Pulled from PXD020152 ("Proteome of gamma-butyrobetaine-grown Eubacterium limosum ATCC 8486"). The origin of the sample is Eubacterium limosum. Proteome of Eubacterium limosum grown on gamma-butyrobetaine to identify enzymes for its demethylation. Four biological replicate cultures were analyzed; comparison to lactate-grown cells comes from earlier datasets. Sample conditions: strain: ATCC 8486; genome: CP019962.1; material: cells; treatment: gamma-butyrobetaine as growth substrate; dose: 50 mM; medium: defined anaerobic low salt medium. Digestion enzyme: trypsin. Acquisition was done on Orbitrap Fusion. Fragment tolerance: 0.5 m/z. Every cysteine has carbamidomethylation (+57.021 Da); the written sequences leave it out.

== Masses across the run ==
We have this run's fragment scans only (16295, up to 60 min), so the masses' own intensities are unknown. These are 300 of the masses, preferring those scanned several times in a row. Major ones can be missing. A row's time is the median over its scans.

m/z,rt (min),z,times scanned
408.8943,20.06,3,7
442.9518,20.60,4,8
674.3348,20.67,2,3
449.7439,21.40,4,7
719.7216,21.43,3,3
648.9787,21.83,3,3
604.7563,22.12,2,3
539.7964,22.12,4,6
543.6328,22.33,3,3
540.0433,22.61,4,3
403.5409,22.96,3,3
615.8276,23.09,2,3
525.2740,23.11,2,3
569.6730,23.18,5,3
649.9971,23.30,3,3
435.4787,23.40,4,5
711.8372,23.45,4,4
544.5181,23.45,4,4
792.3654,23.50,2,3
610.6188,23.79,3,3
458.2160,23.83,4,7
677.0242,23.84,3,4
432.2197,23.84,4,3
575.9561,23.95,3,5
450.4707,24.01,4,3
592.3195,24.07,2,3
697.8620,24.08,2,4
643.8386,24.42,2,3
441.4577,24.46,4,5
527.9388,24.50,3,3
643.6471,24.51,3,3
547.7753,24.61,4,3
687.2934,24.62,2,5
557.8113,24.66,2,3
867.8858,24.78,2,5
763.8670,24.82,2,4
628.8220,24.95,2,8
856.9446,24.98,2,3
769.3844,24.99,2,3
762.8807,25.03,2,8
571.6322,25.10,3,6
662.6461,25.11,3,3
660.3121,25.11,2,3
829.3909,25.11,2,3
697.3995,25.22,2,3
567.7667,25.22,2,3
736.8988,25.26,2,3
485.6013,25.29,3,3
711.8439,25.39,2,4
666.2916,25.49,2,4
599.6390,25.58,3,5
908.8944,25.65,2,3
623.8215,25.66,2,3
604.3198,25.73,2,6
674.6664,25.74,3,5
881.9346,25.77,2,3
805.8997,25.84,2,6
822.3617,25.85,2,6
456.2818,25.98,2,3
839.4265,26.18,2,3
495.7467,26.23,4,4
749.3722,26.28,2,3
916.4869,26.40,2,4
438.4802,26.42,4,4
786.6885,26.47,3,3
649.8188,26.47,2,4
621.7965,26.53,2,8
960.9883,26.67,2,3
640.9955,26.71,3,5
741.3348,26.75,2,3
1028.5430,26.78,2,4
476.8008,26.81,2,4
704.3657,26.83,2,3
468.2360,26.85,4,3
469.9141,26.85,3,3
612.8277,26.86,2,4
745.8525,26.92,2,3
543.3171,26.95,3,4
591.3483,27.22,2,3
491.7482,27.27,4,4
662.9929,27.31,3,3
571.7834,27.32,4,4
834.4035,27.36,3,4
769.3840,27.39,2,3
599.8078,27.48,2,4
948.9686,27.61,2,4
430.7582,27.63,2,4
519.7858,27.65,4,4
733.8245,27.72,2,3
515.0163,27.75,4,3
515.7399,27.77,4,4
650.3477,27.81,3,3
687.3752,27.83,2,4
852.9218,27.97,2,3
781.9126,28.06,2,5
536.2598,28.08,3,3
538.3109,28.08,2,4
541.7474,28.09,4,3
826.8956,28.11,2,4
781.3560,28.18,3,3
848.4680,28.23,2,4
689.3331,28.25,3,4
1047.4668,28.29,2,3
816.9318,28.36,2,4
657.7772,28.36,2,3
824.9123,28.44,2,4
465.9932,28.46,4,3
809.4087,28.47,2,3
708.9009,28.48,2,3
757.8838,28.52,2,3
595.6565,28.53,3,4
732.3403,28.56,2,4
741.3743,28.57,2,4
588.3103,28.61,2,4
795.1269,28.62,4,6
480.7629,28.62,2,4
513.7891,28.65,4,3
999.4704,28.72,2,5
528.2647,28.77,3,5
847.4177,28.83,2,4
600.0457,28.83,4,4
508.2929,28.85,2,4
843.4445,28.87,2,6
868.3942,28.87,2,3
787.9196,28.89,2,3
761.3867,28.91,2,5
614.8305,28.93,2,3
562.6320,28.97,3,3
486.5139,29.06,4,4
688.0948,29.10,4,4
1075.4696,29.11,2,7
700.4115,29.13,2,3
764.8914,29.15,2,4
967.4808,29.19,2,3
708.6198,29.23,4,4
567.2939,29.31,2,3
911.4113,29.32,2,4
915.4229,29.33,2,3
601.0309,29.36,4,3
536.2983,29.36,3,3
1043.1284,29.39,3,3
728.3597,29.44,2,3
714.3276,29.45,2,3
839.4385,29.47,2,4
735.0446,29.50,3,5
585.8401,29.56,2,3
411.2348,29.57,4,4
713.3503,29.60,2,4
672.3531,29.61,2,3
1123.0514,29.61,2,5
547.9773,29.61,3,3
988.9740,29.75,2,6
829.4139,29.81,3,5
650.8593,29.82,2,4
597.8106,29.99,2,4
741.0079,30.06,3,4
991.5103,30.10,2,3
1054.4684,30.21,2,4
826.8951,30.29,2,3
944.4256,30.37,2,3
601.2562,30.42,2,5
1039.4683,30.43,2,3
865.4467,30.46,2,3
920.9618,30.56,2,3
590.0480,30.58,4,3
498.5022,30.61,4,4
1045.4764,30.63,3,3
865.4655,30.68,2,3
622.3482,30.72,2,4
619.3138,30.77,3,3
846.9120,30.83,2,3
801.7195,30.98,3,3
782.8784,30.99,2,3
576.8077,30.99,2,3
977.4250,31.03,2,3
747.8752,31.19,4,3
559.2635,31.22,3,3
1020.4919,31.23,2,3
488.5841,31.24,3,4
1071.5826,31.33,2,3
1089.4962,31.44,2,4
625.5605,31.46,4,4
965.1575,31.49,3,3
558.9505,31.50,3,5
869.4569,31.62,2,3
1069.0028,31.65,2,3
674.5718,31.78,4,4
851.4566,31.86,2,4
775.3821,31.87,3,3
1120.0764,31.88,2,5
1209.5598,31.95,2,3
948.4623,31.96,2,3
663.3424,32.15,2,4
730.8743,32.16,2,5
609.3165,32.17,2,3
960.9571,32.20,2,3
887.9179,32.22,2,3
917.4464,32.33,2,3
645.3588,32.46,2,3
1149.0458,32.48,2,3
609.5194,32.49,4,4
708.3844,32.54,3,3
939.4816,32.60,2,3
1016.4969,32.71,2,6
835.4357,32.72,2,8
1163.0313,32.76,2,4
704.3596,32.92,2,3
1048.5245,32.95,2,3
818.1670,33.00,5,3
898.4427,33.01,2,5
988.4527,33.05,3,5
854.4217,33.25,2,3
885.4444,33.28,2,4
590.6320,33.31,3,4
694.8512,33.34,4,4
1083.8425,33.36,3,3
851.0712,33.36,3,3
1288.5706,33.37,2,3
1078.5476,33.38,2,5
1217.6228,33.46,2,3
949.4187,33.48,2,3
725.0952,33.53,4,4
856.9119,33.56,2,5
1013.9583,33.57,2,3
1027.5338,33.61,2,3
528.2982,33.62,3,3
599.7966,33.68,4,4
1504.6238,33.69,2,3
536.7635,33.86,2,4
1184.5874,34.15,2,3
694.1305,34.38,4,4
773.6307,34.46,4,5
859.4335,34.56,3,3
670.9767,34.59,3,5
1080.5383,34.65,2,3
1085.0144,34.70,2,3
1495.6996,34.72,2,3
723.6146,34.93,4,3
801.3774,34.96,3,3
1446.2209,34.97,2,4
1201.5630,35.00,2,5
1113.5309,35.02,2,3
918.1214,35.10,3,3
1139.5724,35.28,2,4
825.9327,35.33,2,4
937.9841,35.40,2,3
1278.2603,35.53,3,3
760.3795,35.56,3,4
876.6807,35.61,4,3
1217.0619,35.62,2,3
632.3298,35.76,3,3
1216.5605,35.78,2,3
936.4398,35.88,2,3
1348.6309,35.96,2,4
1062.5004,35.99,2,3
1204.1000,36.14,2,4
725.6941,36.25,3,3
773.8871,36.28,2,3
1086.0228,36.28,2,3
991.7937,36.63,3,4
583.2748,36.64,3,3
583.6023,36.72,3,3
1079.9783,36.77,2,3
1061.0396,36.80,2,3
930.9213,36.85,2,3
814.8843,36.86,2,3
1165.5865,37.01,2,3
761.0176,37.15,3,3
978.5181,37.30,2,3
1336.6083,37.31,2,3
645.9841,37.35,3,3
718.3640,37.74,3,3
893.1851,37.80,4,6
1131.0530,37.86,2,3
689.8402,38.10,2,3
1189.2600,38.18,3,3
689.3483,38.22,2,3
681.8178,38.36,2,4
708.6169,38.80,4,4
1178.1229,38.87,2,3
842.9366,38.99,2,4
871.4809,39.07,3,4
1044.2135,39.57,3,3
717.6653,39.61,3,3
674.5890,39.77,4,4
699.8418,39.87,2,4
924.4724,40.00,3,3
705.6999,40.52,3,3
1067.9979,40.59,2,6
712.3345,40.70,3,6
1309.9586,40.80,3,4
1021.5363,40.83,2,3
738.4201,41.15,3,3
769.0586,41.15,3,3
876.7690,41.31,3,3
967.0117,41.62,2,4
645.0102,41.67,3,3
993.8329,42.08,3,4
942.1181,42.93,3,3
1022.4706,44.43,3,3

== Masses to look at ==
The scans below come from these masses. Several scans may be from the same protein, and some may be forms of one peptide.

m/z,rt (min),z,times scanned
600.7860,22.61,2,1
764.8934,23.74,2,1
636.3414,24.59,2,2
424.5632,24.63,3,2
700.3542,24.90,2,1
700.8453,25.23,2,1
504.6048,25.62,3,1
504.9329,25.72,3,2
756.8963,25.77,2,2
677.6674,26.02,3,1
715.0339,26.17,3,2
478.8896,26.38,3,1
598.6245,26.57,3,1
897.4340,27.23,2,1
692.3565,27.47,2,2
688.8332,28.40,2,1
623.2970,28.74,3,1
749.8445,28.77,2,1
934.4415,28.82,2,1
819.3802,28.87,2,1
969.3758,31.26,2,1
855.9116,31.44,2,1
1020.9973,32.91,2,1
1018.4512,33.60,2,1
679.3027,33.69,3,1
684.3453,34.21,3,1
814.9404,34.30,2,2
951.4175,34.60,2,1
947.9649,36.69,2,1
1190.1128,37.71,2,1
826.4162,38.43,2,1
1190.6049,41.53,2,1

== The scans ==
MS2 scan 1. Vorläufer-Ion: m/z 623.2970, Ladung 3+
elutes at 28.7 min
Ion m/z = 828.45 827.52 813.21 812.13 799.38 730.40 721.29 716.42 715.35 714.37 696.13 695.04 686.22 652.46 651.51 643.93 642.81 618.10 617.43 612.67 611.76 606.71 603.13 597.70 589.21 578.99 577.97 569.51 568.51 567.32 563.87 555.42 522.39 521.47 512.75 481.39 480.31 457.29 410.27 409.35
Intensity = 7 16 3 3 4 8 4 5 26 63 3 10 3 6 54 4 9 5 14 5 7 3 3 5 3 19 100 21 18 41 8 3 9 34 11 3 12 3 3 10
Labelled peaks: b10^2 = 577.97; y6 = 714.37; y11^2 or b11^2 = 651.51; y5 or b5 = 567.32; b9^2 = 521.47; y6 M+1 = 715.35; y7 = 827.52; precursor-H2O^3 = 617.43; y4 = 480.31; b12^2 = 695.04; y3 = 409.35; b13^2 = 730.40; y7 M+1 = 828.45; b7 = 799.38; y4 M+1 = 481.39; y3 M+1 = 410.27; b8^2 = 457.29
Candidate sequences: {"KDHADTMNQLFSAYAR": "firm"}

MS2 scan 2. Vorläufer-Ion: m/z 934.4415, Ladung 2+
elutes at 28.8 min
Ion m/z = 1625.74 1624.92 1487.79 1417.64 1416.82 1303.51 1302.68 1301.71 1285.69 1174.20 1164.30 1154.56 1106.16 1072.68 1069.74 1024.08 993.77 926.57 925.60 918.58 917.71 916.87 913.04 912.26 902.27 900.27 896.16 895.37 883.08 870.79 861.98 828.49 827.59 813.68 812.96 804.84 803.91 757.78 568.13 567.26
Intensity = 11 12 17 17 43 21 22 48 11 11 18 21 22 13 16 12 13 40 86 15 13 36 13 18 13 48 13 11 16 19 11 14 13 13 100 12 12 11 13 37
Labelled peaks: y14^2 = 812.96; precursor-H2O^2 = 925.60; y11 = 1301.71; y12 = 1416.82; y5 or b5 = 567.26; y11 M+1 = 1302.68; b10 = 1154.56; y15^2 = 870.79; y12 M+1 = 1417.64; y13 = 1487.79; y9 = 1069.74; y7 = 827.59; y14 = 1624.92; b8-H2O = 895.37; y14 M+1 = 1625.74
Candidate sequences: {"KDHADTMNQLFSAYAR": "firm"}

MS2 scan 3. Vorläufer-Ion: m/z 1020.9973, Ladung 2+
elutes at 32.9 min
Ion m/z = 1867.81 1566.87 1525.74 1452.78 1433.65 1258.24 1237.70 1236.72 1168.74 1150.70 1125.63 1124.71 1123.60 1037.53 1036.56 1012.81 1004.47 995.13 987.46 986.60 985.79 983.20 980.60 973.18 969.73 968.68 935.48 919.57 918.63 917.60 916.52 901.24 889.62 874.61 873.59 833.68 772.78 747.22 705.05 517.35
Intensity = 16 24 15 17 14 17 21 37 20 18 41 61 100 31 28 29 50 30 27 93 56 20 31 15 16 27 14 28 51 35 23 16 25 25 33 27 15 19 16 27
Labelled peaks: y9 = 1123.60; y9 M+1 = 1124.71; b8 = 918.63; y10 = 1236.72; y7 = 873.59; y8 = 1036.56; b8 M+1 = 919.57; y4 = 517.35; y14^2 = 833.68; y13 = 1566.87; y10 M+1 = 1237.70; b10 = 1168.74; b10-H2O = 1150.70
Candidate sequences: {"LFDVDSQLSYDQIENVR": "good"}

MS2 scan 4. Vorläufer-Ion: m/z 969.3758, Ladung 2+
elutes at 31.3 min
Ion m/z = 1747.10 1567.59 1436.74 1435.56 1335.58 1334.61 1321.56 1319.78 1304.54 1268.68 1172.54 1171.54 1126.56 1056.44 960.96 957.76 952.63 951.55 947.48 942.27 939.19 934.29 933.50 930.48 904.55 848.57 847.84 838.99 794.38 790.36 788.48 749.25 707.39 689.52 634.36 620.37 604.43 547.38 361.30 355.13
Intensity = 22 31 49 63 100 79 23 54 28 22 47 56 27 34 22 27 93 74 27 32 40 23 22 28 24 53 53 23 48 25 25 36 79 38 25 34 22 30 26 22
Labelled peaks: y10 = 1334.61; y11 = 1435.56; y9 = 1171.54; y13^2 = 847.84; y11 M+1 = 1436.74; y6 = 794.38; y9 M+1 = 1172.54; y8 = 1056.44; y4 = 547.38; b10 = 1304.54; b9-H2O = 1126.56; y3 = 361.30; y5 = 634.36; y13-H2O^2 = 838.99; b5 = 604.43; b3-NH3 = 355.13
Candidate sequences: {"DQQMTYDDFCSWGER": "firm"}

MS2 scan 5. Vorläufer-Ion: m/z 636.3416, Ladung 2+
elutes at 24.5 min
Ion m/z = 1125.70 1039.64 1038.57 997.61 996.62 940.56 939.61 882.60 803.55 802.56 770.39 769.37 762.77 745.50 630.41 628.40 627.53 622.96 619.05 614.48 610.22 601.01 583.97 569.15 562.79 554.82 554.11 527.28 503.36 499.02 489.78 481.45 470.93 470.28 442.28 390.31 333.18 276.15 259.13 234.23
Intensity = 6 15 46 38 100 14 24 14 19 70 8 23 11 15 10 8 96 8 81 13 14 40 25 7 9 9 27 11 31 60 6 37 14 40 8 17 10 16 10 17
Labelled peaks: y10 = 996.62; precursor-H2O^2 = 627.53; y8 = 802.56; y10^2 = 499.02; b10 = 1038.57; b4 = 470.28; y10 M+1 = 997.61; y5 = 503.36; y9 = 939.61; b7 = 769.37; y8 M+1 = 803.55; y2 = 234.23; y4 = 390.31; b2 = 276.15; b10 M+1 = 1039.64; y7 = 745.50; y9 M+1 = 940.56; b8 = 882.60; y6-H2O = 614.48; b5 = 527.28; b3 = 333.18; b2-NH3 = 259.13; y11^2 = 562.79; b7 M+1 = 770.39; a4 = 442.28; b11 = 1125.70; y10-H2O^2 = 489.78
Candidate sequences: {"FQGHGIELGVSK": "firm"}

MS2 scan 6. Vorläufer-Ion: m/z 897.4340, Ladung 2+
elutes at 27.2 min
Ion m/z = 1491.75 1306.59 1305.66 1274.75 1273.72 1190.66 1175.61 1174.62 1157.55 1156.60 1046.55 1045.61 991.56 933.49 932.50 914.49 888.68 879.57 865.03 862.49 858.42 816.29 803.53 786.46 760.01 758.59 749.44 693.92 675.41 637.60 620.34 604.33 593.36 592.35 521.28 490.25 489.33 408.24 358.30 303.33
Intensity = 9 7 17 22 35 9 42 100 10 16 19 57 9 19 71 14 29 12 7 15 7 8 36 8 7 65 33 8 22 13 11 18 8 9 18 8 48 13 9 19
Labelled peaks: y10 = 1174.62; y8 = 932.50; y13^2 = 758.59; y9 = 1045.61; y4 = 489.33; y10 M+1 = 1175.61; y7 = 803.53; y11 = 1273.72; b6 = 749.44; precursor-H2O^2 = 888.68; y6 = 675.41; y11 M+1 = 1274.75; y9 M+1 = 1046.55; y2 = 303.33; y8 M+1 = 933.49; y5 = 604.33; b4 = 521.28; b11 = 1305.66; y10-H2O = 1156.60; b7 = 862.49; y8-H2O = 914.49; b3 = 408.24; y11^2 = 637.60; b5 = 620.34; y10-H2O M+1 = 1157.55; b13 = 1491.75; b10 = 1190.66; b8 = 991.56; a5 = 592.35; y7-NH3 = 786.46; y4 M+1 = 490.25; y12^2 = 693.92; y14^2 = 816.29; b11 M+1 = 1306.59
Candidate sequences: {"YDELVEIEQADGEKR": "firm"}

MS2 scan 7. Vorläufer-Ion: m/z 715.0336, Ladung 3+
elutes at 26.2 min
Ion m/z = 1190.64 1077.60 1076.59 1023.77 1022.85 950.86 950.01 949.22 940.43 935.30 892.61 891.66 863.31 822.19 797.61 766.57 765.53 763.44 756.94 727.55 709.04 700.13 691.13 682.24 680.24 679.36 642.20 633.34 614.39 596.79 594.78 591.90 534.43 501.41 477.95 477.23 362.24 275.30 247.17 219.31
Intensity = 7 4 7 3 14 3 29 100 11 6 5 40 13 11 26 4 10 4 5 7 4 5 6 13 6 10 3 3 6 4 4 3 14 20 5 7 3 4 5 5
Labelled peaks: y18^2 = 949.22; y17^2 = 891.66; y15^2 = 797.61; y4 = 501.41; y19^2 = 1022.85; y10^2 = 534.43; y16^2 = 863.31; y19^3 or y13-H2O^2 = 682.24; y18-H2O^2 or y18-NH3^2 = 940.43; b16^2 = 822.19; b15^2 = 765.53; y6 = 727.55; b12 = 1190.64; b10 = 1076.59; b18^2 = 935.30; y5 = 614.39; y13^2 = 691.13; a2 = 219.31; b2 = 247.17; b7 = 763.44; b10 M+1 = 1077.60; y2 = 275.30; y11^2 = 591.90; b3 = 362.24
Candidate sequences: {"VFDGMGRPTDGGPEIIPEKK": "firm"}

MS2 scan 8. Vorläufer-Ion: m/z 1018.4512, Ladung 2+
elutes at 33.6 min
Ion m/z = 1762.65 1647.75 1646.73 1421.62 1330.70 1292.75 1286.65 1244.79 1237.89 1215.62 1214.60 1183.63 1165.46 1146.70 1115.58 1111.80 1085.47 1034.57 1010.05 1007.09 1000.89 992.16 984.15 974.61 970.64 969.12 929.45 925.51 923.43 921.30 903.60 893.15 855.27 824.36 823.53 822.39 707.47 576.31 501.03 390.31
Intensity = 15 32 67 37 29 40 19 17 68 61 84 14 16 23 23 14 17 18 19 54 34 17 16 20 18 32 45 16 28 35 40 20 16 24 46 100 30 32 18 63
Labelled peaks: y6 = 822.39; b10 = 1214.60; b13 = 1646.73; y3 = 390.31; b10 M+1 = 1215.62; y6 M+1 = 823.53; y10 = 1292.75; y11 = 1421.62; y7 = 921.30; b13 M+1 = 1647.75; y4 = 576.31; y5 = 707.47; b9 = 1115.58; y9-NH3 = 1146.70; y8 = 1034.57; b7-H2O = 855.27
Candidate sequences: {"IEEQDEEELVDMWNTR": "firm"}

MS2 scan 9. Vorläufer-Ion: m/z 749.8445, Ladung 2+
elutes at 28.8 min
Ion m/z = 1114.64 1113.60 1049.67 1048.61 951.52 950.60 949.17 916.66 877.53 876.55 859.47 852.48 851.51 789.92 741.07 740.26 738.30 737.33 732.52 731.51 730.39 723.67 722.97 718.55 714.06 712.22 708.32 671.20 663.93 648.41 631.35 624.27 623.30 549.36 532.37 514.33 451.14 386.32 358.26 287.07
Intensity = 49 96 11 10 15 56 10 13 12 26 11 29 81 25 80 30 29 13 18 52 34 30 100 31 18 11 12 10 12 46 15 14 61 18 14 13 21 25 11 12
Labelled peaks: y9 = 1113.60; y7 = 851.51; precursor-H2O^2 = 741.07; y5 = 623.30; y8 = 950.60; y9 M+1 = 1114.64; b6 = 648.41; y7 M+1 = 852.48; b8 = 876.55; b4 = 386.32; b5 = 549.36; b6-NH3 = 631.35; y8 M+1 = 951.52; b5-NH3 = 532.37; y5 M+1 = 624.27; b8 M+1 = 877.53; b3 = 287.07; y11^2 = 663.93; a4 = 358.26; b8-NH3 = 859.47; b10 = 1048.61
Candidate sequences: {"DGNVYVVEGDFER": "firm"}

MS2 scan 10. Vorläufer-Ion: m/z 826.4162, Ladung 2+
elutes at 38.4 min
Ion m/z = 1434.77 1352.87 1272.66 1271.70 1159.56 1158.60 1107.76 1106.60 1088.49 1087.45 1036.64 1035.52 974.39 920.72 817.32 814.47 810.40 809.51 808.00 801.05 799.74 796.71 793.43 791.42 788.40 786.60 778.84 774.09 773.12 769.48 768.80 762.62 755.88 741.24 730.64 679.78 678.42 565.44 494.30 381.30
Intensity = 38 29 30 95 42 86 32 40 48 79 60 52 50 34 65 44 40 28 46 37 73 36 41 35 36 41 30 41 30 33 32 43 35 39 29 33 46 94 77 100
Labelled peaks: y3 = 381.30; b12 = 1271.70; y5 = 565.44; b11 = 1158.60; b10 = 1087.45; y4 = 494.30; precursor-H2O^2 = 817.32; y9 = 1035.52; b9 = 974.39; b10 M+1 = 1088.49; y6 = 678.42; b11 M+1 = 1159.56; y10 = 1106.60; b13 = 1434.77; y7 = 791.42; y8 = 920.72; y10 M+1 = 1107.76; b12 M+1 = 1272.66; y12 = 1352.87
Candidate sequences: {"AVEDMADELIALYAK": "firm"}

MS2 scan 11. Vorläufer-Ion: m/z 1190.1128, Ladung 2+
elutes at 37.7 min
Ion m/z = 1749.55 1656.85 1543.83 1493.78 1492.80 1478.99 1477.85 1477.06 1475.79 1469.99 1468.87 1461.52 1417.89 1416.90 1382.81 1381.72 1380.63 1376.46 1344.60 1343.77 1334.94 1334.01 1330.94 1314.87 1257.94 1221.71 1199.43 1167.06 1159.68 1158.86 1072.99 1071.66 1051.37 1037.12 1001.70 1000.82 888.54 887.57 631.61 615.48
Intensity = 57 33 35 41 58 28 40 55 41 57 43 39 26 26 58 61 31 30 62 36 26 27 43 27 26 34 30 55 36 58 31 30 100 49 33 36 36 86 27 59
Labelled peaks: y20^2 = 1051.37; y8 = 887.57; b14 = 1492.80; y11 = 1158.86; b14 M+1 = 1493.78; y9 = 1000.82; y8 M+1 = 888.54; y11 M+1 = 1159.68; y15 = 1543.83; b11 = 1221.71; y16 = 1656.85; y10 = 1071.66; y13 = 1314.87; y12 = 1257.94
Candidate sequences: {"DYPAEFIQTGVSAIDGLNTLVR": "good"}

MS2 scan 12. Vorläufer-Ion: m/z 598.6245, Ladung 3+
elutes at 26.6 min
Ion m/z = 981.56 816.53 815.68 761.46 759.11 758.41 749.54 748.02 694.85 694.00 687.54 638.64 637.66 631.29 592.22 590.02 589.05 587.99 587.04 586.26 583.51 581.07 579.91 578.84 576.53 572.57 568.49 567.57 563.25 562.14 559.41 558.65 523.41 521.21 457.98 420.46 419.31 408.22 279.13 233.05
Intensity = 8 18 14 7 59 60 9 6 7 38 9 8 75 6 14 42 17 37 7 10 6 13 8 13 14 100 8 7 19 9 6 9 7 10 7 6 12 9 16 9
Same neutral mass as scan 6, in a different charge state. Shared peaks include scan 6's b3, b4, y11^2, y12^2 and y13^2.
Labelled peaks: y11^2 = 637.66; y13^2 = 758.41; y12^2 = 694.00; y10^2 = 587.99; b2 = 279.13; y10-H2O^2 = 578.84; y5-H2O = 586.26; b4 = 521.21; b6 or y13-H2O^2 = 749.54; b3 = 408.22; y9^2 = 523.41; y8-H2O^2 = 457.98
Candidate sequences: {"YDELVEIEQADGEKR": "good"}

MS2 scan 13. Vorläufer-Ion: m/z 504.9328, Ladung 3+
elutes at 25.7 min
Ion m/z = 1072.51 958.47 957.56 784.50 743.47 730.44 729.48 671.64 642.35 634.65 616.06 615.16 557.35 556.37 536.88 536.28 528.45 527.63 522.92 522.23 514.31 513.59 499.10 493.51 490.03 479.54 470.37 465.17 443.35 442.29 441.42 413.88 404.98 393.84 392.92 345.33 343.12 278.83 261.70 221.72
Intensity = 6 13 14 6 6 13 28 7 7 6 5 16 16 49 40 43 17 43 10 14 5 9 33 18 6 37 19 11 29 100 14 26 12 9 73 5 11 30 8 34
Labelled peaks: y4 = 442.29; y7^2 = 392.92; y5 = 556.37; b10^2 = 536.28; b9^2 = 479.54; y4^2 = 221.72; precursor-H2O^3 = 499.10; y5^2 = 278.83; y4 M+1 = 443.35; b7 = 729.48; b8^2 = 413.88; b4 = 470.37; y5 M+1 = 557.35; y10^2 = 522.23; b9 = 957.56; b7 M+1 = 730.44; b8-H2O^2 = 404.98; y9^2 = 465.17; b6 = 642.35; b12^2 = 634.65; y7 = 784.50; y3 = 345.33
Candidate sequences: {"KLDIN[+0.9840]GSPMNPVAR": "good"}

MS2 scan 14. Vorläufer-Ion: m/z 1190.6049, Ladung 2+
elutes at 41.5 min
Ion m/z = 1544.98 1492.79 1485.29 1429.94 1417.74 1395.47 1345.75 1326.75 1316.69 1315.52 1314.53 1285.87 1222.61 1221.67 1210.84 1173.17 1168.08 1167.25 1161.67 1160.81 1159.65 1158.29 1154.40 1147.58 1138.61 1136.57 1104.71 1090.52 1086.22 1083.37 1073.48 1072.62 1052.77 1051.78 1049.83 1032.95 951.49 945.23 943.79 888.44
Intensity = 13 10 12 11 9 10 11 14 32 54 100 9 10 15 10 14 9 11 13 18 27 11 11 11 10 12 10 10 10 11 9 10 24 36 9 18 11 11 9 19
Compared with scan 11, the neutral mass is about 0.98 Da heavier. The peaks in common include that scan's b11, b14 and y20^2.
Labelled peaks: y20^2 = 1051.78; y11 = 1159.65; y8 = 888.44; y11 M+1 = 1160.81; b11 = 1221.67; y15 = 1544.98; y10 = 1072.62; b11 M+1 = 1222.61; b14 = 1492.79; y10 M+1 = 1073.48
Candidate sequences: {"DYPAEFIQTGVSAIDGLN[+0.9840]TLVR": "fair"}

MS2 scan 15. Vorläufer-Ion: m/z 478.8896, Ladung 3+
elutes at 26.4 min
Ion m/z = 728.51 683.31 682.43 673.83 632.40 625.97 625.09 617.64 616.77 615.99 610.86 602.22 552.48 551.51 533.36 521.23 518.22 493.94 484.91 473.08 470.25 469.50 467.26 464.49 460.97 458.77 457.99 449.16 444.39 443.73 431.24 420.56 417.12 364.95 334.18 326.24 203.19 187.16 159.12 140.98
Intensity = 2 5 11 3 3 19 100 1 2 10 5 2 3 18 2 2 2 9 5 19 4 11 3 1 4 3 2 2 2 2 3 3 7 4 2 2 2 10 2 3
Labelled peaks: y10^2 = 625.09; precursor-H2O^3 = 473.08; y9^2 = 551.51; y11^2 = 682.43; y10-H2O^2 = 615.99; b2 = 187.16; y8^2 = 493.94; y6^2 = 364.95; b4-H2O = 431.24; a2 = 159.12; y6 = 728.51
Candidate sequences: {"ADFDEEPFTVHK": "good"}

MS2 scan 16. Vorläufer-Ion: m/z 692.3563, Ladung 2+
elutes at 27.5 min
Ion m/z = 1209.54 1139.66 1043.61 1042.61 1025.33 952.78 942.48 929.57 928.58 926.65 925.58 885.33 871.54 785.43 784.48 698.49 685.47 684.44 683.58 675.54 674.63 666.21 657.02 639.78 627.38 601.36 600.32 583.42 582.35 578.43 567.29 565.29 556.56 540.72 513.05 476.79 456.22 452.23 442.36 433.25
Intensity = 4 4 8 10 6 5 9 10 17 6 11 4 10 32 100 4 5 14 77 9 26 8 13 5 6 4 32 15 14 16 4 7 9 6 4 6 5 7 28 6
Relative to scan 13, the neutral mass is about 129.08 Da lighter. Shared peaks include that scan's y4, y5 and y7. Shifted by that mass: scan 13's b7 to 600.32 (b6 here).
Labelled peaks: y7 = 784.48; precursor-H2O^2 = 683.58; y7 M+1 = 785.43; b6 = 600.32; y4 = 442.36; y9 = 928.58; y11^2 = 578.43; b6-NH3 = 583.42; b6-H2O = 582.35; b9-NH3 = 925.58; y8 = 871.54; y10 = 1042.61; y9 M+1 = 929.57; b9 = 942.48; y5 = 556.56; y10 M+1 = 1043.61; b9-NH3 M+1 = 926.65; b6 M+1 = 601.36; b12 = 1209.54
Candidate sequences: {"LDINGSPMNPVAR": "firm"}

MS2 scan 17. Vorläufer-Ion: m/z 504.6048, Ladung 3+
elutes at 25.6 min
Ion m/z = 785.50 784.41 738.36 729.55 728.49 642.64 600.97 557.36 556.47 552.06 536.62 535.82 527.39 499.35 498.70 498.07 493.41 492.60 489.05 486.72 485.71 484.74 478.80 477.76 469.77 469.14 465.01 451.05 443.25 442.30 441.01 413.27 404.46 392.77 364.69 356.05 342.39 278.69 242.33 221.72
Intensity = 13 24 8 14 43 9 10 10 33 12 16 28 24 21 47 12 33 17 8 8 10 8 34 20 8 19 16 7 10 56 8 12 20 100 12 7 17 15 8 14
Against scan 13, this peptide measures about 0.98 Da lighter. Recurring here: scan 13's b10^2, y4, y4^2, y5, y5^2, y7, y7^2 and y9^2.
Labelled peaks: y7^2 = 392.77; y4 = 442.30; precursor-H2O^3 = 498.70; b7 = 728.49; b9^2 = 478.80; y5 = 556.47; b10^2 = 535.82; y7 = 784.41; b8-H2O^2 = 404.46; y9^2 = 465.01; y5^2 = 278.69; b7 M+1 = 729.55; y4^2 = 221.72; y7 M+1 = 785.50; b7^2 = 364.69; b8^2 = 413.27; y4 M+1 = 443.25; y5 M+1 = 557.36; b2 = 242.33
Candidate sequences: {"KLDINGSPMNPVAR": "good"}

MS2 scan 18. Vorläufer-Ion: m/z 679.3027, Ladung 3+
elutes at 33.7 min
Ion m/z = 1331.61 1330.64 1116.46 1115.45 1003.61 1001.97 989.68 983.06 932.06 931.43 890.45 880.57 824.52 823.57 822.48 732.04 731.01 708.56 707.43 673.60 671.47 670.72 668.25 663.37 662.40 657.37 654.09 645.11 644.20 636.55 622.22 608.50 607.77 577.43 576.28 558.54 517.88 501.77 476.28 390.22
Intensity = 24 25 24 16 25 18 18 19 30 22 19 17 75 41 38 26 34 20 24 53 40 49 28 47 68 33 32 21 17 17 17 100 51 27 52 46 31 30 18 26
The same neutral mass as scan 8, in a different charge state and at about the same time. Recurring here: that scan's b9, y3, y4, y5 and y6.
Labelled peaks: precursor-H2O^3 = 673.60; y4 = 576.28; b10^2 = 607.77; b9^2 = 558.54; y6 = 822.48; b12^2 = 731.01; y8^2 = 517.88; b8^2 = 501.77; y3 = 390.22; y5 = 707.43; b15^2 = 931.43; b9 = 1115.45
Candidate sequences: {"IEEQDEEELVDMWNTR": "good"}

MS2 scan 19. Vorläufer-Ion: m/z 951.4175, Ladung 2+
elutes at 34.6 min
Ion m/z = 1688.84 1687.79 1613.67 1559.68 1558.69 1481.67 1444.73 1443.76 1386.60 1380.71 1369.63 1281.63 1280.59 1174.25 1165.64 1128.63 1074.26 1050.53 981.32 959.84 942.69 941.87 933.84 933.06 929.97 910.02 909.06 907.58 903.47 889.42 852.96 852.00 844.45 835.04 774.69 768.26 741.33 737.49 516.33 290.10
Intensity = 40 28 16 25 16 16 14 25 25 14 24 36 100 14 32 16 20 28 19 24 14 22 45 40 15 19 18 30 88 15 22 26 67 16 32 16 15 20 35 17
Labelled peaks: y10 = 1280.59; y7 = 903.47; y13^2 = 844.45; y10 M+1 = 1281.63; y4 = 516.33; y6 = 774.69; y9 = 1165.64; y13 = 1687.79; y8 = 1050.53; b11 = 1386.60; y11 = 1443.76; b6 = 737.49; b8-H2O = 981.32; y2 = 290.10; b12-H2O = 1481.67; y12 = 1558.69; b9 = 1128.63; y11 M+1 = 1444.73
Candidate sequences: {"TIEDYDDFEEELLDR": "firm"}

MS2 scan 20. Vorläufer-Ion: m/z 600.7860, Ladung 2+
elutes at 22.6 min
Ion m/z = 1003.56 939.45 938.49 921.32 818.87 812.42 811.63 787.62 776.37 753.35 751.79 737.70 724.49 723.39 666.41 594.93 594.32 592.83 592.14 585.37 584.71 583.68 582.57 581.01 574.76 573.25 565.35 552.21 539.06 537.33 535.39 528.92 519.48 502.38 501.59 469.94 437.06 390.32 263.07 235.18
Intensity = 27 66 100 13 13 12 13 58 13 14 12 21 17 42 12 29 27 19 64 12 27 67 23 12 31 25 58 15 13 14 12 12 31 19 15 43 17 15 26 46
Labelled peaks: y8 = 938.49; y8 M+1 = 939.45; precursor-H2O^2 = 592.14; a2 = 235.18; y8^2 = 469.94; y6 = 723.39; y4 or y9^2 = 519.48; b2 = 263.07; y6 M+1 = 724.49; y3 = 390.32; y5 = 666.41; b5 = 535.39
Candidate sequences: {"YVSQGFETNR": "firm"}

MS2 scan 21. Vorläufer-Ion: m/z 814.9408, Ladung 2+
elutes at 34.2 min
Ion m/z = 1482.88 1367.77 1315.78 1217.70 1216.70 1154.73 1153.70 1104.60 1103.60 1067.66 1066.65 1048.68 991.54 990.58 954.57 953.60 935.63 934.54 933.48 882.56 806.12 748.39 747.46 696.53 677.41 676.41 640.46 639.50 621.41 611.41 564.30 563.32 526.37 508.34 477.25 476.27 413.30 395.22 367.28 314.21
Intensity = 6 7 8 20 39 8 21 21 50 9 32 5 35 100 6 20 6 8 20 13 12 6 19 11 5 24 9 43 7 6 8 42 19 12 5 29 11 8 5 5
Labelled peaks: y10 = 990.58; y11 = 1103.60; b6 = 639.50; y5 = 563.32; y12 = 1216.70; y10 M+1 = 991.54; b11 = 1066.65; y4 = 476.27; y6 = 676.41; y11 M+1 = 1104.60; b12 = 1153.70; y12 M+1 = 1217.70; b10 = 953.60; y9 = 933.48; b5 = 526.37; y7 = 747.46; b9 = 882.56; b5-H2O = 508.34; precursor-H2O^2 = 806.12; b7 = 696.53; b4 = 413.30; b11 M+1 = 1067.66; b6 M+1 = 640.46; b4-H2O = 395.22; y9 M+1 = 934.54; b12 M+1 = 1154.73; y13 = 1315.78; y5 M+1 = 564.30; b6-H2O = 621.41; b14 = 1367.77; b10 M+1 = 954.57; y7 M+1 = 748.39; a6 = 611.41; y6 M+1 = 677.41; b11-H2O = 1048.68; b3 = 314.21; y4 M+1 = 477.25
Candidate sequences: {"ELAVILGDAALSDVDK": "firm"}

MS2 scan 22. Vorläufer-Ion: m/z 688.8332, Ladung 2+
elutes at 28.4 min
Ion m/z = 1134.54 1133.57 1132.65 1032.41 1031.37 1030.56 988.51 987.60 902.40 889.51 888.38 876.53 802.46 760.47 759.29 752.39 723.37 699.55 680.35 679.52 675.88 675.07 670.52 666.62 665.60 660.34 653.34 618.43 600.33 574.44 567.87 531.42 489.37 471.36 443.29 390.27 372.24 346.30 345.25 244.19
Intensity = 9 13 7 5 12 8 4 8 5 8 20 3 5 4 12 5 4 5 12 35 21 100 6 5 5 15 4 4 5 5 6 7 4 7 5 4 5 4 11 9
Labelled peaks: precursor-H2O^2 = 679.52; y8 = 888.38; y6 = 660.34; b10 = 1133.57; y7 = 759.29; y2 = 244.19; y10 = 1134.54; y9 = 987.60; y8 M+1 = 889.51; b4-H2O = 471.36; y5 = 531.42; y10^2 = 567.87; b5-H2O = 600.33; b3-H2O = 372.24; b6-H2O = 699.55; b5 = 618.43; y7 M+1 = 760.47; y9 M+1 = 988.51; b4 = 489.37; b3 = 390.27
Candidate sequences: {"ELFVEVEDGDPK": "firm"}

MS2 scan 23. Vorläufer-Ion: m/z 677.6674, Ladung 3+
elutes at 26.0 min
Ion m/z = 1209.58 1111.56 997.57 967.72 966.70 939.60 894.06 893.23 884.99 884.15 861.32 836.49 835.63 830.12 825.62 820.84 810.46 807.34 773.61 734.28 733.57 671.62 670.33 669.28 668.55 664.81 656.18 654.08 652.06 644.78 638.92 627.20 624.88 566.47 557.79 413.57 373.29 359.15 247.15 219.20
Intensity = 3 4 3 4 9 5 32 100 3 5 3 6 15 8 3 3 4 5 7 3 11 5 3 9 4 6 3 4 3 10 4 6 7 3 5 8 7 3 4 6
Relative to scan 7, the neutral mass is about 112.10 Da lighter. Shared peaks include scan 7's b2. Shifted by that mass, divided by the ion's charge: scan 7's y17^2 to 835.63 (y16^2 here), y18^2 to 893.23 (y17^2 here), y19^2 to 966.70 (y18^2 here).
Labelled peaks: y17^2 = 893.23; y16^2 = 835.63; y14^2 = 733.57; y18^3 = 644.78; y18^2 = 966.70; b16^2 = 830.12; y3 = 373.29; b15^2 = 773.61; a2 = 219.20; y9 = 939.60; b2 = 247.15; y7 = 825.62
Candidate sequences: {"VFDGM[+15.9949]GRPTDGGPEIIPEK": "firm"}

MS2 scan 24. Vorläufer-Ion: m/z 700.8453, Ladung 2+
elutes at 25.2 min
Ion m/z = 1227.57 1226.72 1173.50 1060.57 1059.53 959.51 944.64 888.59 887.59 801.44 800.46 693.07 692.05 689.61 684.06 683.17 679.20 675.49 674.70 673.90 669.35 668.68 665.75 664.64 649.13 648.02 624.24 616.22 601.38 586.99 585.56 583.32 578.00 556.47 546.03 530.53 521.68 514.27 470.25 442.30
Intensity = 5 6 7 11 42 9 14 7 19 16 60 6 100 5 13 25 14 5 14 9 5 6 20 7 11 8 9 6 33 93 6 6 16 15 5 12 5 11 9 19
Against scan 16, this peptide measures about 16.98 Da heavier. Recurring here: scan 16's y4 and y5. Shifted by that mass, divided by the ion's charge: scan 16's b9 to 959.51, b12 to 1226.72, y10 to 1059.53, y11^2 to 586.99.
Labelled peaks: precursor-H2O^2 = 692.05; y11^2 = 586.99; y7 = 800.46; y10 = 1059.53; b6 = 601.38; y4 = 442.30; y8 = 887.59; y7 M+1 = 801.44; y11-H2O^2 = 578.00; y5 = 556.47; y9 = 944.64; y10^2 = 530.53; b5 = 514.27; y10 M+1 = 1060.57; b9 = 959.51; y8 M+1 = 888.59; b6-H2O = 583.32; b12 = 1226.72; b12 M+1 = 1227.57
Candidate sequences: {"LDIN[+0.9840]GSPM[+15.9949]NPVAR": "firm"}

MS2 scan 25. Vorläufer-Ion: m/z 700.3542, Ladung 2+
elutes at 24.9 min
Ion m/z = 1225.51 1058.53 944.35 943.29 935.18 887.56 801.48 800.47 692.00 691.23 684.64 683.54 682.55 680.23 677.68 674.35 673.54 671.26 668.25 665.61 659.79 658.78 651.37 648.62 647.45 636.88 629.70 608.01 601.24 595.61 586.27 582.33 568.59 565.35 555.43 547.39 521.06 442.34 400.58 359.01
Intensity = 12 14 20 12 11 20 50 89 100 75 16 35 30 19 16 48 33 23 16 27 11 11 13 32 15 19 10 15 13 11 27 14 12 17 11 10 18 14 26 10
Against scan 24, the neutral mass is about 0.98 Da lighter. Shared peaks include scan 24's y4, y7, y8 and y9.
Labelled peaks: y7 = 800.47; precursor-H2O^2 = 691.23; y7 M+1 = 801.48; y11^2 = 586.27; y8 = 887.56; y9 = 944.35; b7-NH3 = 680.23; y10 = 1058.53; b6-H2O = 582.33; y4 = 442.34; b12 = 1225.51
Candidate sequences: {"LDINGSPM[+15.9949]NPVAR": "firm"}

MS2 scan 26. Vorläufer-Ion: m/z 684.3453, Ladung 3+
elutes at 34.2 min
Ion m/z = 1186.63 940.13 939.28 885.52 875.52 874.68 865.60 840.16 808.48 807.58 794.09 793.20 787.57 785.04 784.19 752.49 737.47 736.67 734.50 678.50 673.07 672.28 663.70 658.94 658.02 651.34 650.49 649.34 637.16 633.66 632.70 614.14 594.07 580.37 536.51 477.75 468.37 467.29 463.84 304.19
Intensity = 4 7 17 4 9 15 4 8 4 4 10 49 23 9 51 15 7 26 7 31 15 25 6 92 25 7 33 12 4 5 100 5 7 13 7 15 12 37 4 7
Labelled peaks: b14-H2O^2 = 784.19; b14^2 = 793.20; y3 = 467.29; b11^2 = 650.49; precursor-H2O^3 = 678.50; b13^2 = 736.67; b16^2 or y16-H2O^2 = 939.28; b15^2 = 874.68; y6 = 752.49; y4 = 580.37; y3 M+1 = 468.37; b10^2 = 594.07; y6-H2O = 734.50; y2 = 304.19; b9^2 = 536.51; b7 = 807.58; y7 = 865.60; b10 = 1186.63
Candidate sequences: {"RGYPGYLYTDLATLYER": "firm"}

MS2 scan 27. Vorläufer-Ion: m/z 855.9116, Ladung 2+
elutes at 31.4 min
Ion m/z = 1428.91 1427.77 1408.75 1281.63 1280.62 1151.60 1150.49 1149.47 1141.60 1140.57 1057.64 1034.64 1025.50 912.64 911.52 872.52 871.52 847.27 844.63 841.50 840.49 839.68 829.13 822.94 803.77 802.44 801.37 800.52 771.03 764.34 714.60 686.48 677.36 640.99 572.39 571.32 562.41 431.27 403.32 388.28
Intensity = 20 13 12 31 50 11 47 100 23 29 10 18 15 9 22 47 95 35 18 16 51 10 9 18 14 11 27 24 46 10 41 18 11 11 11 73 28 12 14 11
Labelled peaks: y10 = 1149.47; y8 = 871.52; y5 = 571.32; b7 = 840.49; y11 = 1280.62; y8 M+1 = 872.52; y10 M+1 = 1150.49; y13^2 = 771.03; y12^2 = 714.60; precursor-H2O^2 = 847.27; y11 M+1 = 1281.63; b10 = 1140.57; b5 = 562.41; y7 = 800.52; b10 M+1 = 1141.60; b8 = 911.52; y6 = 686.48; y9 = 1034.64; b7 M+1 = 841.50; b9 = 1025.50; y3 = 403.32; y12 = 1427.77; b4 = 431.27; b6 = 677.36; y11^2 = 640.99; y5 M+1 = 572.39; b8 M+1 = 912.64
Candidate sequences: {"AVLFMN[+0.9840]YANDPAVER": "firm"}

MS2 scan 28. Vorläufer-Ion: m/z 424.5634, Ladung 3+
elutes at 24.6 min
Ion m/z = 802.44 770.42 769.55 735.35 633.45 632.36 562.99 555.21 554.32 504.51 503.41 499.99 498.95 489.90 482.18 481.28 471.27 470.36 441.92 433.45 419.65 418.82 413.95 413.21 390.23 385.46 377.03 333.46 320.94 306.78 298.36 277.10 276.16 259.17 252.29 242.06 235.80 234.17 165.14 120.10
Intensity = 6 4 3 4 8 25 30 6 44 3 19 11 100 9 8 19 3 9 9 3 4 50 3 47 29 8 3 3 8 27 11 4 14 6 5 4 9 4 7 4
The same neutral mass as scan 5, in a different charge state and at about the same time. Recurring here: scan 5's b2, y2, y4, y5, y8, y10^2 and y11^2.
Labelled peaks: y10^2 = 498.95; precursor-H2O^3 = 418.82; y11^2 = 562.99; y4 = 390.23; y6 = 632.36; y5 = 503.41; b2 = 276.16; b4^2 = 235.80; b8^2 = 441.92; y10-H2O^2 = 489.90; b7^2 = 385.46; y6 M+1 = 633.45; y8 = 802.44; b2-NH3 = 259.17; y5^2 = 252.29; y2 = 234.17; y5 M+1 = 504.51
Candidate sequences: {"FQGHGIELGVSK": "firm"}

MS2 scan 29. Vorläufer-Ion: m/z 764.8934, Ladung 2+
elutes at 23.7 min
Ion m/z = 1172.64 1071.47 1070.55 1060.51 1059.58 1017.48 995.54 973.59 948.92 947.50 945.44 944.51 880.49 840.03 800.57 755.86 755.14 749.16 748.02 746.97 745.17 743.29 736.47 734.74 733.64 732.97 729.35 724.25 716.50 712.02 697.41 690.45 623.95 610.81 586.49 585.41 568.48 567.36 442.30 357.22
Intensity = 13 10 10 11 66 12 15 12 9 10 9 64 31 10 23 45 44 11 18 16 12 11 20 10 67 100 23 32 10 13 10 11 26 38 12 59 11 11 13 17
Against scan 13, this peptide measures about 16.00 Da heavier. The peaks in common include scan 13's b7 and y4. Shifted by that mass: that scan's b9 to 973.59, y7 to 800.57.
Labelled peaks: y10 = 1059.58; y9 = 944.51; b5 = 585.41; precursor-H2O^2 = 755.86; b7 = 729.35; y7 = 800.57; b3 = 357.22; y11 = 1172.64; y4 = 442.30; b5 M+1 = 586.49; b9 = 973.59; y10 M+1 = 1060.51; b5-H2O = 567.36; b10-NH3 = 1070.55; y9 M+1 = 945.44
Candidate sequences: {"KLDIN[+0.9840]GSPM[+15.9949]NPVAR": "good"}

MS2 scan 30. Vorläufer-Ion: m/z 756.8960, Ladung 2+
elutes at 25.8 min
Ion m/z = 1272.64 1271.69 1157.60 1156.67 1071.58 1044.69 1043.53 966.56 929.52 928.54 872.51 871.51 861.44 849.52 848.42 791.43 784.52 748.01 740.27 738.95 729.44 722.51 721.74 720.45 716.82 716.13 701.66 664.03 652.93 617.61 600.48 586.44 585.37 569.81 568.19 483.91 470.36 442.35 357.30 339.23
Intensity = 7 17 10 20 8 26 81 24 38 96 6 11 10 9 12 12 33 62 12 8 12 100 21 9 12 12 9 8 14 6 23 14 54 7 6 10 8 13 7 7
The same neutral mass as scan 13, in a different charge state and at about the same time. Shared peaks include scan 13's b4, b7, y4 and y7.
Labelled peaks: y9 = 928.54; y10 = 1043.53; precursor-H2O^2 = 748.01; b5 = 585.37; y9 M+1 = 929.52; y7 = 784.52; y10 M+1 = 1044.69; y11 = 1156.67; y12 = 1271.69; b5 M+1 = 586.44; y4 = 442.35; b7 = 729.44; y8 = 871.51; y11 M+1 = 1157.60; b4 = 470.36; b10 = 1071.58; b3 = 357.30; y12 M+1 = 1272.64; b3-H2O = 339.23; y11-H2O^2 = 569.81; y8 M+1 = 872.51
Candidate sequences: {"KLDIN[+0.9840]GSPMNPVAR": "firm"}

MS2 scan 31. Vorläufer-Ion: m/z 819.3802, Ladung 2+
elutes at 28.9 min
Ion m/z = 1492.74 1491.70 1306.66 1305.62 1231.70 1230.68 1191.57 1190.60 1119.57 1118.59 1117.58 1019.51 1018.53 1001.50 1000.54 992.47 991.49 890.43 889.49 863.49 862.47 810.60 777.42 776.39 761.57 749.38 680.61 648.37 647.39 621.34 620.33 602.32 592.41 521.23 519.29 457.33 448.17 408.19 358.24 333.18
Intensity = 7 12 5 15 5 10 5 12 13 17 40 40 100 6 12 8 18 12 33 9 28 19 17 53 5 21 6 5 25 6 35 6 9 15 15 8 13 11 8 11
Compared with scan 12, the neutral mass is about 156.11 Da lighter. Shared peaks include that scan's b3 and b4. Moved by the same mass, divided by the ion's charge: that scan's y13^2 to 680.61 (y12^2 here).
Labelled peaks: y9 = 1018.53; y7 = 776.39; y9 M+1 = 1019.51; y10 = 1117.58; b5 = 620.33; y8 = 889.49; b7 = 862.47; y6 = 647.39; b6 = 749.38; precursor-H2O^2 = 810.60; b8 = 991.49; y7 M+1 = 777.42; y10 M+1 = 1118.59; b11 = 1305.62; b4 = 521.23; y5 = 519.29; y4 = 448.17; b9 = 1119.57; y8 M+1 = 890.43; y9-H2O = 1000.54; b13 = 1491.70; b10 = 1190.60; y3 = 333.18; b3 = 408.19; y11 = 1230.68; b7 M+1 = 863.49; a5 = 592.41; b8 M+1 = 992.47; b13 M+1 = 1492.74; b5 M+1 = 621.34; y12^2 = 680.61; b5-H2O = 602.32; b11 M+1 = 1306.66; y6 M+1 = 648.37; y11 M+1 = 1231.70; b10 M+1 = 1191.57
Candidate sequences: {"YDELVEIEQADGEK": "firm"}

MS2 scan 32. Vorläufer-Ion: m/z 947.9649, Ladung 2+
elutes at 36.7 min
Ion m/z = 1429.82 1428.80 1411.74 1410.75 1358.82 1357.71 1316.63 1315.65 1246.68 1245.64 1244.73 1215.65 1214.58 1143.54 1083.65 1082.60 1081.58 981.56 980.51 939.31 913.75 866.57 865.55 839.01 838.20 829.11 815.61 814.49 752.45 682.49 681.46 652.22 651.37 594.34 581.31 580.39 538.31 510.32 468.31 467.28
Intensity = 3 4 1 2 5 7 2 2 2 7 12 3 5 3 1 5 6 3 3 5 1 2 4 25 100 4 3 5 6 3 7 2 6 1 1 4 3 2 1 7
Against scan 26, this peptide measures about 156.10 Da lighter. Shared peaks include that scan's y3, y4, y6 and y7. Moved by the same mass: scan 26's b7 to 651.37 (b6 here).
Labelled peaks: y14^2 = 838.20; y10 = 1244.73; y5 = 681.46; y11 = 1357.71; y10 M+1 = 1245.64; y3 = 467.28; y9 = 1081.58; y6 = 752.45; b6 = 651.37; y11 M+1 = 1358.82; b7 = 814.49; y9 M+1 = 1082.60; b11 = 1214.58; y4 = 580.39; b13 = 1428.80; y14-H2O^2 = 829.11; y7 = 865.55; y8 = 980.51; b7 M+1 = 815.61; y5 M+1 = 682.49; b11 M+1 = 1215.65; b13 M+1 = 1429.82; b10 = 1143.54; b5 = 538.31; y8 M+1 = 981.56; b12 = 1315.65; b6 M+1 = 652.22; y7 M+1 = 866.57; b13-H2O = 1410.75; b12 M+1 = 1316.63; y4 M+1 = 581.31; y3 M+1 = 468.31
Candidate sequences: {"GYPGYLYTDLATLYER": "firm"}

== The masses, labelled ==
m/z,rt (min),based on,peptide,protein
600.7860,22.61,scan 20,YVSQGFETNR,atpB
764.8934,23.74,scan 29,KLDIN[+0.9840]GSPM[+15.9949]NPVAR,atpB
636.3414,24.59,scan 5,FQGHGIELGVSK,atpB
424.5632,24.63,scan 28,FQGHGIELGVSK,atpB
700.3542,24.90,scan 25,LDINGSPM[+15.9949]NPVAR,atpB
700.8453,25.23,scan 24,LDIN[+0.9840]GSPM[+15.9949]NPVAR,atpB
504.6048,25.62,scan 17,KLDINGSPMNPVAR,atpB
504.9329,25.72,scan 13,KLDIN[+0.9840]GSPMNPVAR,atpB
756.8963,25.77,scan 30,KLDIN[+0.9840]GSPMNPVAR,atpB
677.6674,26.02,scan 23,VFDGM[+15.9949]GRPTDGGPEIIPEK,atpB
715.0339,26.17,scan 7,VFDGMGRPTDGGPEIIPEKK,atpB
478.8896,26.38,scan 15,ADFDEEPFTVHK,obg
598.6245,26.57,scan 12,YDELVEIEQADGEKR,atpB
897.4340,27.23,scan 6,YDELVEIEQADGEKR,atpB
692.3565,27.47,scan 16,LDINGSPMNPVAR,atpB
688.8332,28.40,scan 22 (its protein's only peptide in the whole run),ELFVEVEDGDPK,Uncharacterized protein (A0AAC9QTG5) (rests on one peptide)
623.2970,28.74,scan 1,KDHADTMNQLFSAYAR,atpB
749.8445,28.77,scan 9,DGNVYVVEGDFER,obg
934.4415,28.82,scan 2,KDHADTMNQLFSAYAR,atpB
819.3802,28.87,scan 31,YDELVEIEQADGEK,atpB
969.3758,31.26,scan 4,DQQMTYDDFCSWGER,Lar family restriction alleviation protein (A0AAC9QQS9)
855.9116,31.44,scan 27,AVLFMN[+0.9840]YANDPAVER,atpB
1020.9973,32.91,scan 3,LFDVDSQLSYDQIENVR,mfd
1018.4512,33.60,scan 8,IEEQDEEELVDMWNTR,Lar family restriction alleviation protein (A0AAC9QQS9)
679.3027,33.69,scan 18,IEEQDEEELVDMWNTR,Lar family restriction alleviation protein (A0AAC9QQS9)
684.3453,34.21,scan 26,RGYPGYLYTDLATLYER,atpB
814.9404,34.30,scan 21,ELAVILGDAALSDVDK,atpB
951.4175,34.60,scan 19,TIEDYDDFEEELLDR,mfd
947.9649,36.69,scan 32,GYPGYLYTDLATLYER,atpB
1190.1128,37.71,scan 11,DYPAEFIQTGVSAIDGLNTLVR,atpB
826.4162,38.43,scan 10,AVEDMADELIALYAK,mfd
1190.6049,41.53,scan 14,DYPAEFIQTGVSAIDGLN[+0.9840]TLVR (uncertain),"atpB, if the peptide is right"

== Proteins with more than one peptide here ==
- Scans 1, 2, 5, 6, 7, 11, 12, 13, 16, 17, 20, 21, 23, 24, 25, 26, 27, 28, 29, 30, 31 and 32: 14 peptides of V-type ATP synthase beta chain (atpB, A0AAC9QWZ0). These scans cover residues 26-40, 72-83, 89-143, 207-221, 271-287, 363-378, 384-399 and 412-421 of its 469 residues. Scan 14 may belong here too.
- Scans 3, 10 and 19: 3 peptides of Transcription-repair-coupling factor (mfd, A0ABT5UUY4). These scans cover residues 204-220, 557-571 and 1027-1041 of its 1140 residues.
- Scans 4, 8 and 18: 2 peptides of Lar family restriction alleviation protein (B2M23_00075, A0AAC9QQS9). These scans cover residues 47-62 and 89-103 of its 107 residues.
- Scans 9 and 15: 2 peptides of GTPase Obg (obg, A0AAC9QW74). These scans cover residues 351-375 of its 426 residues.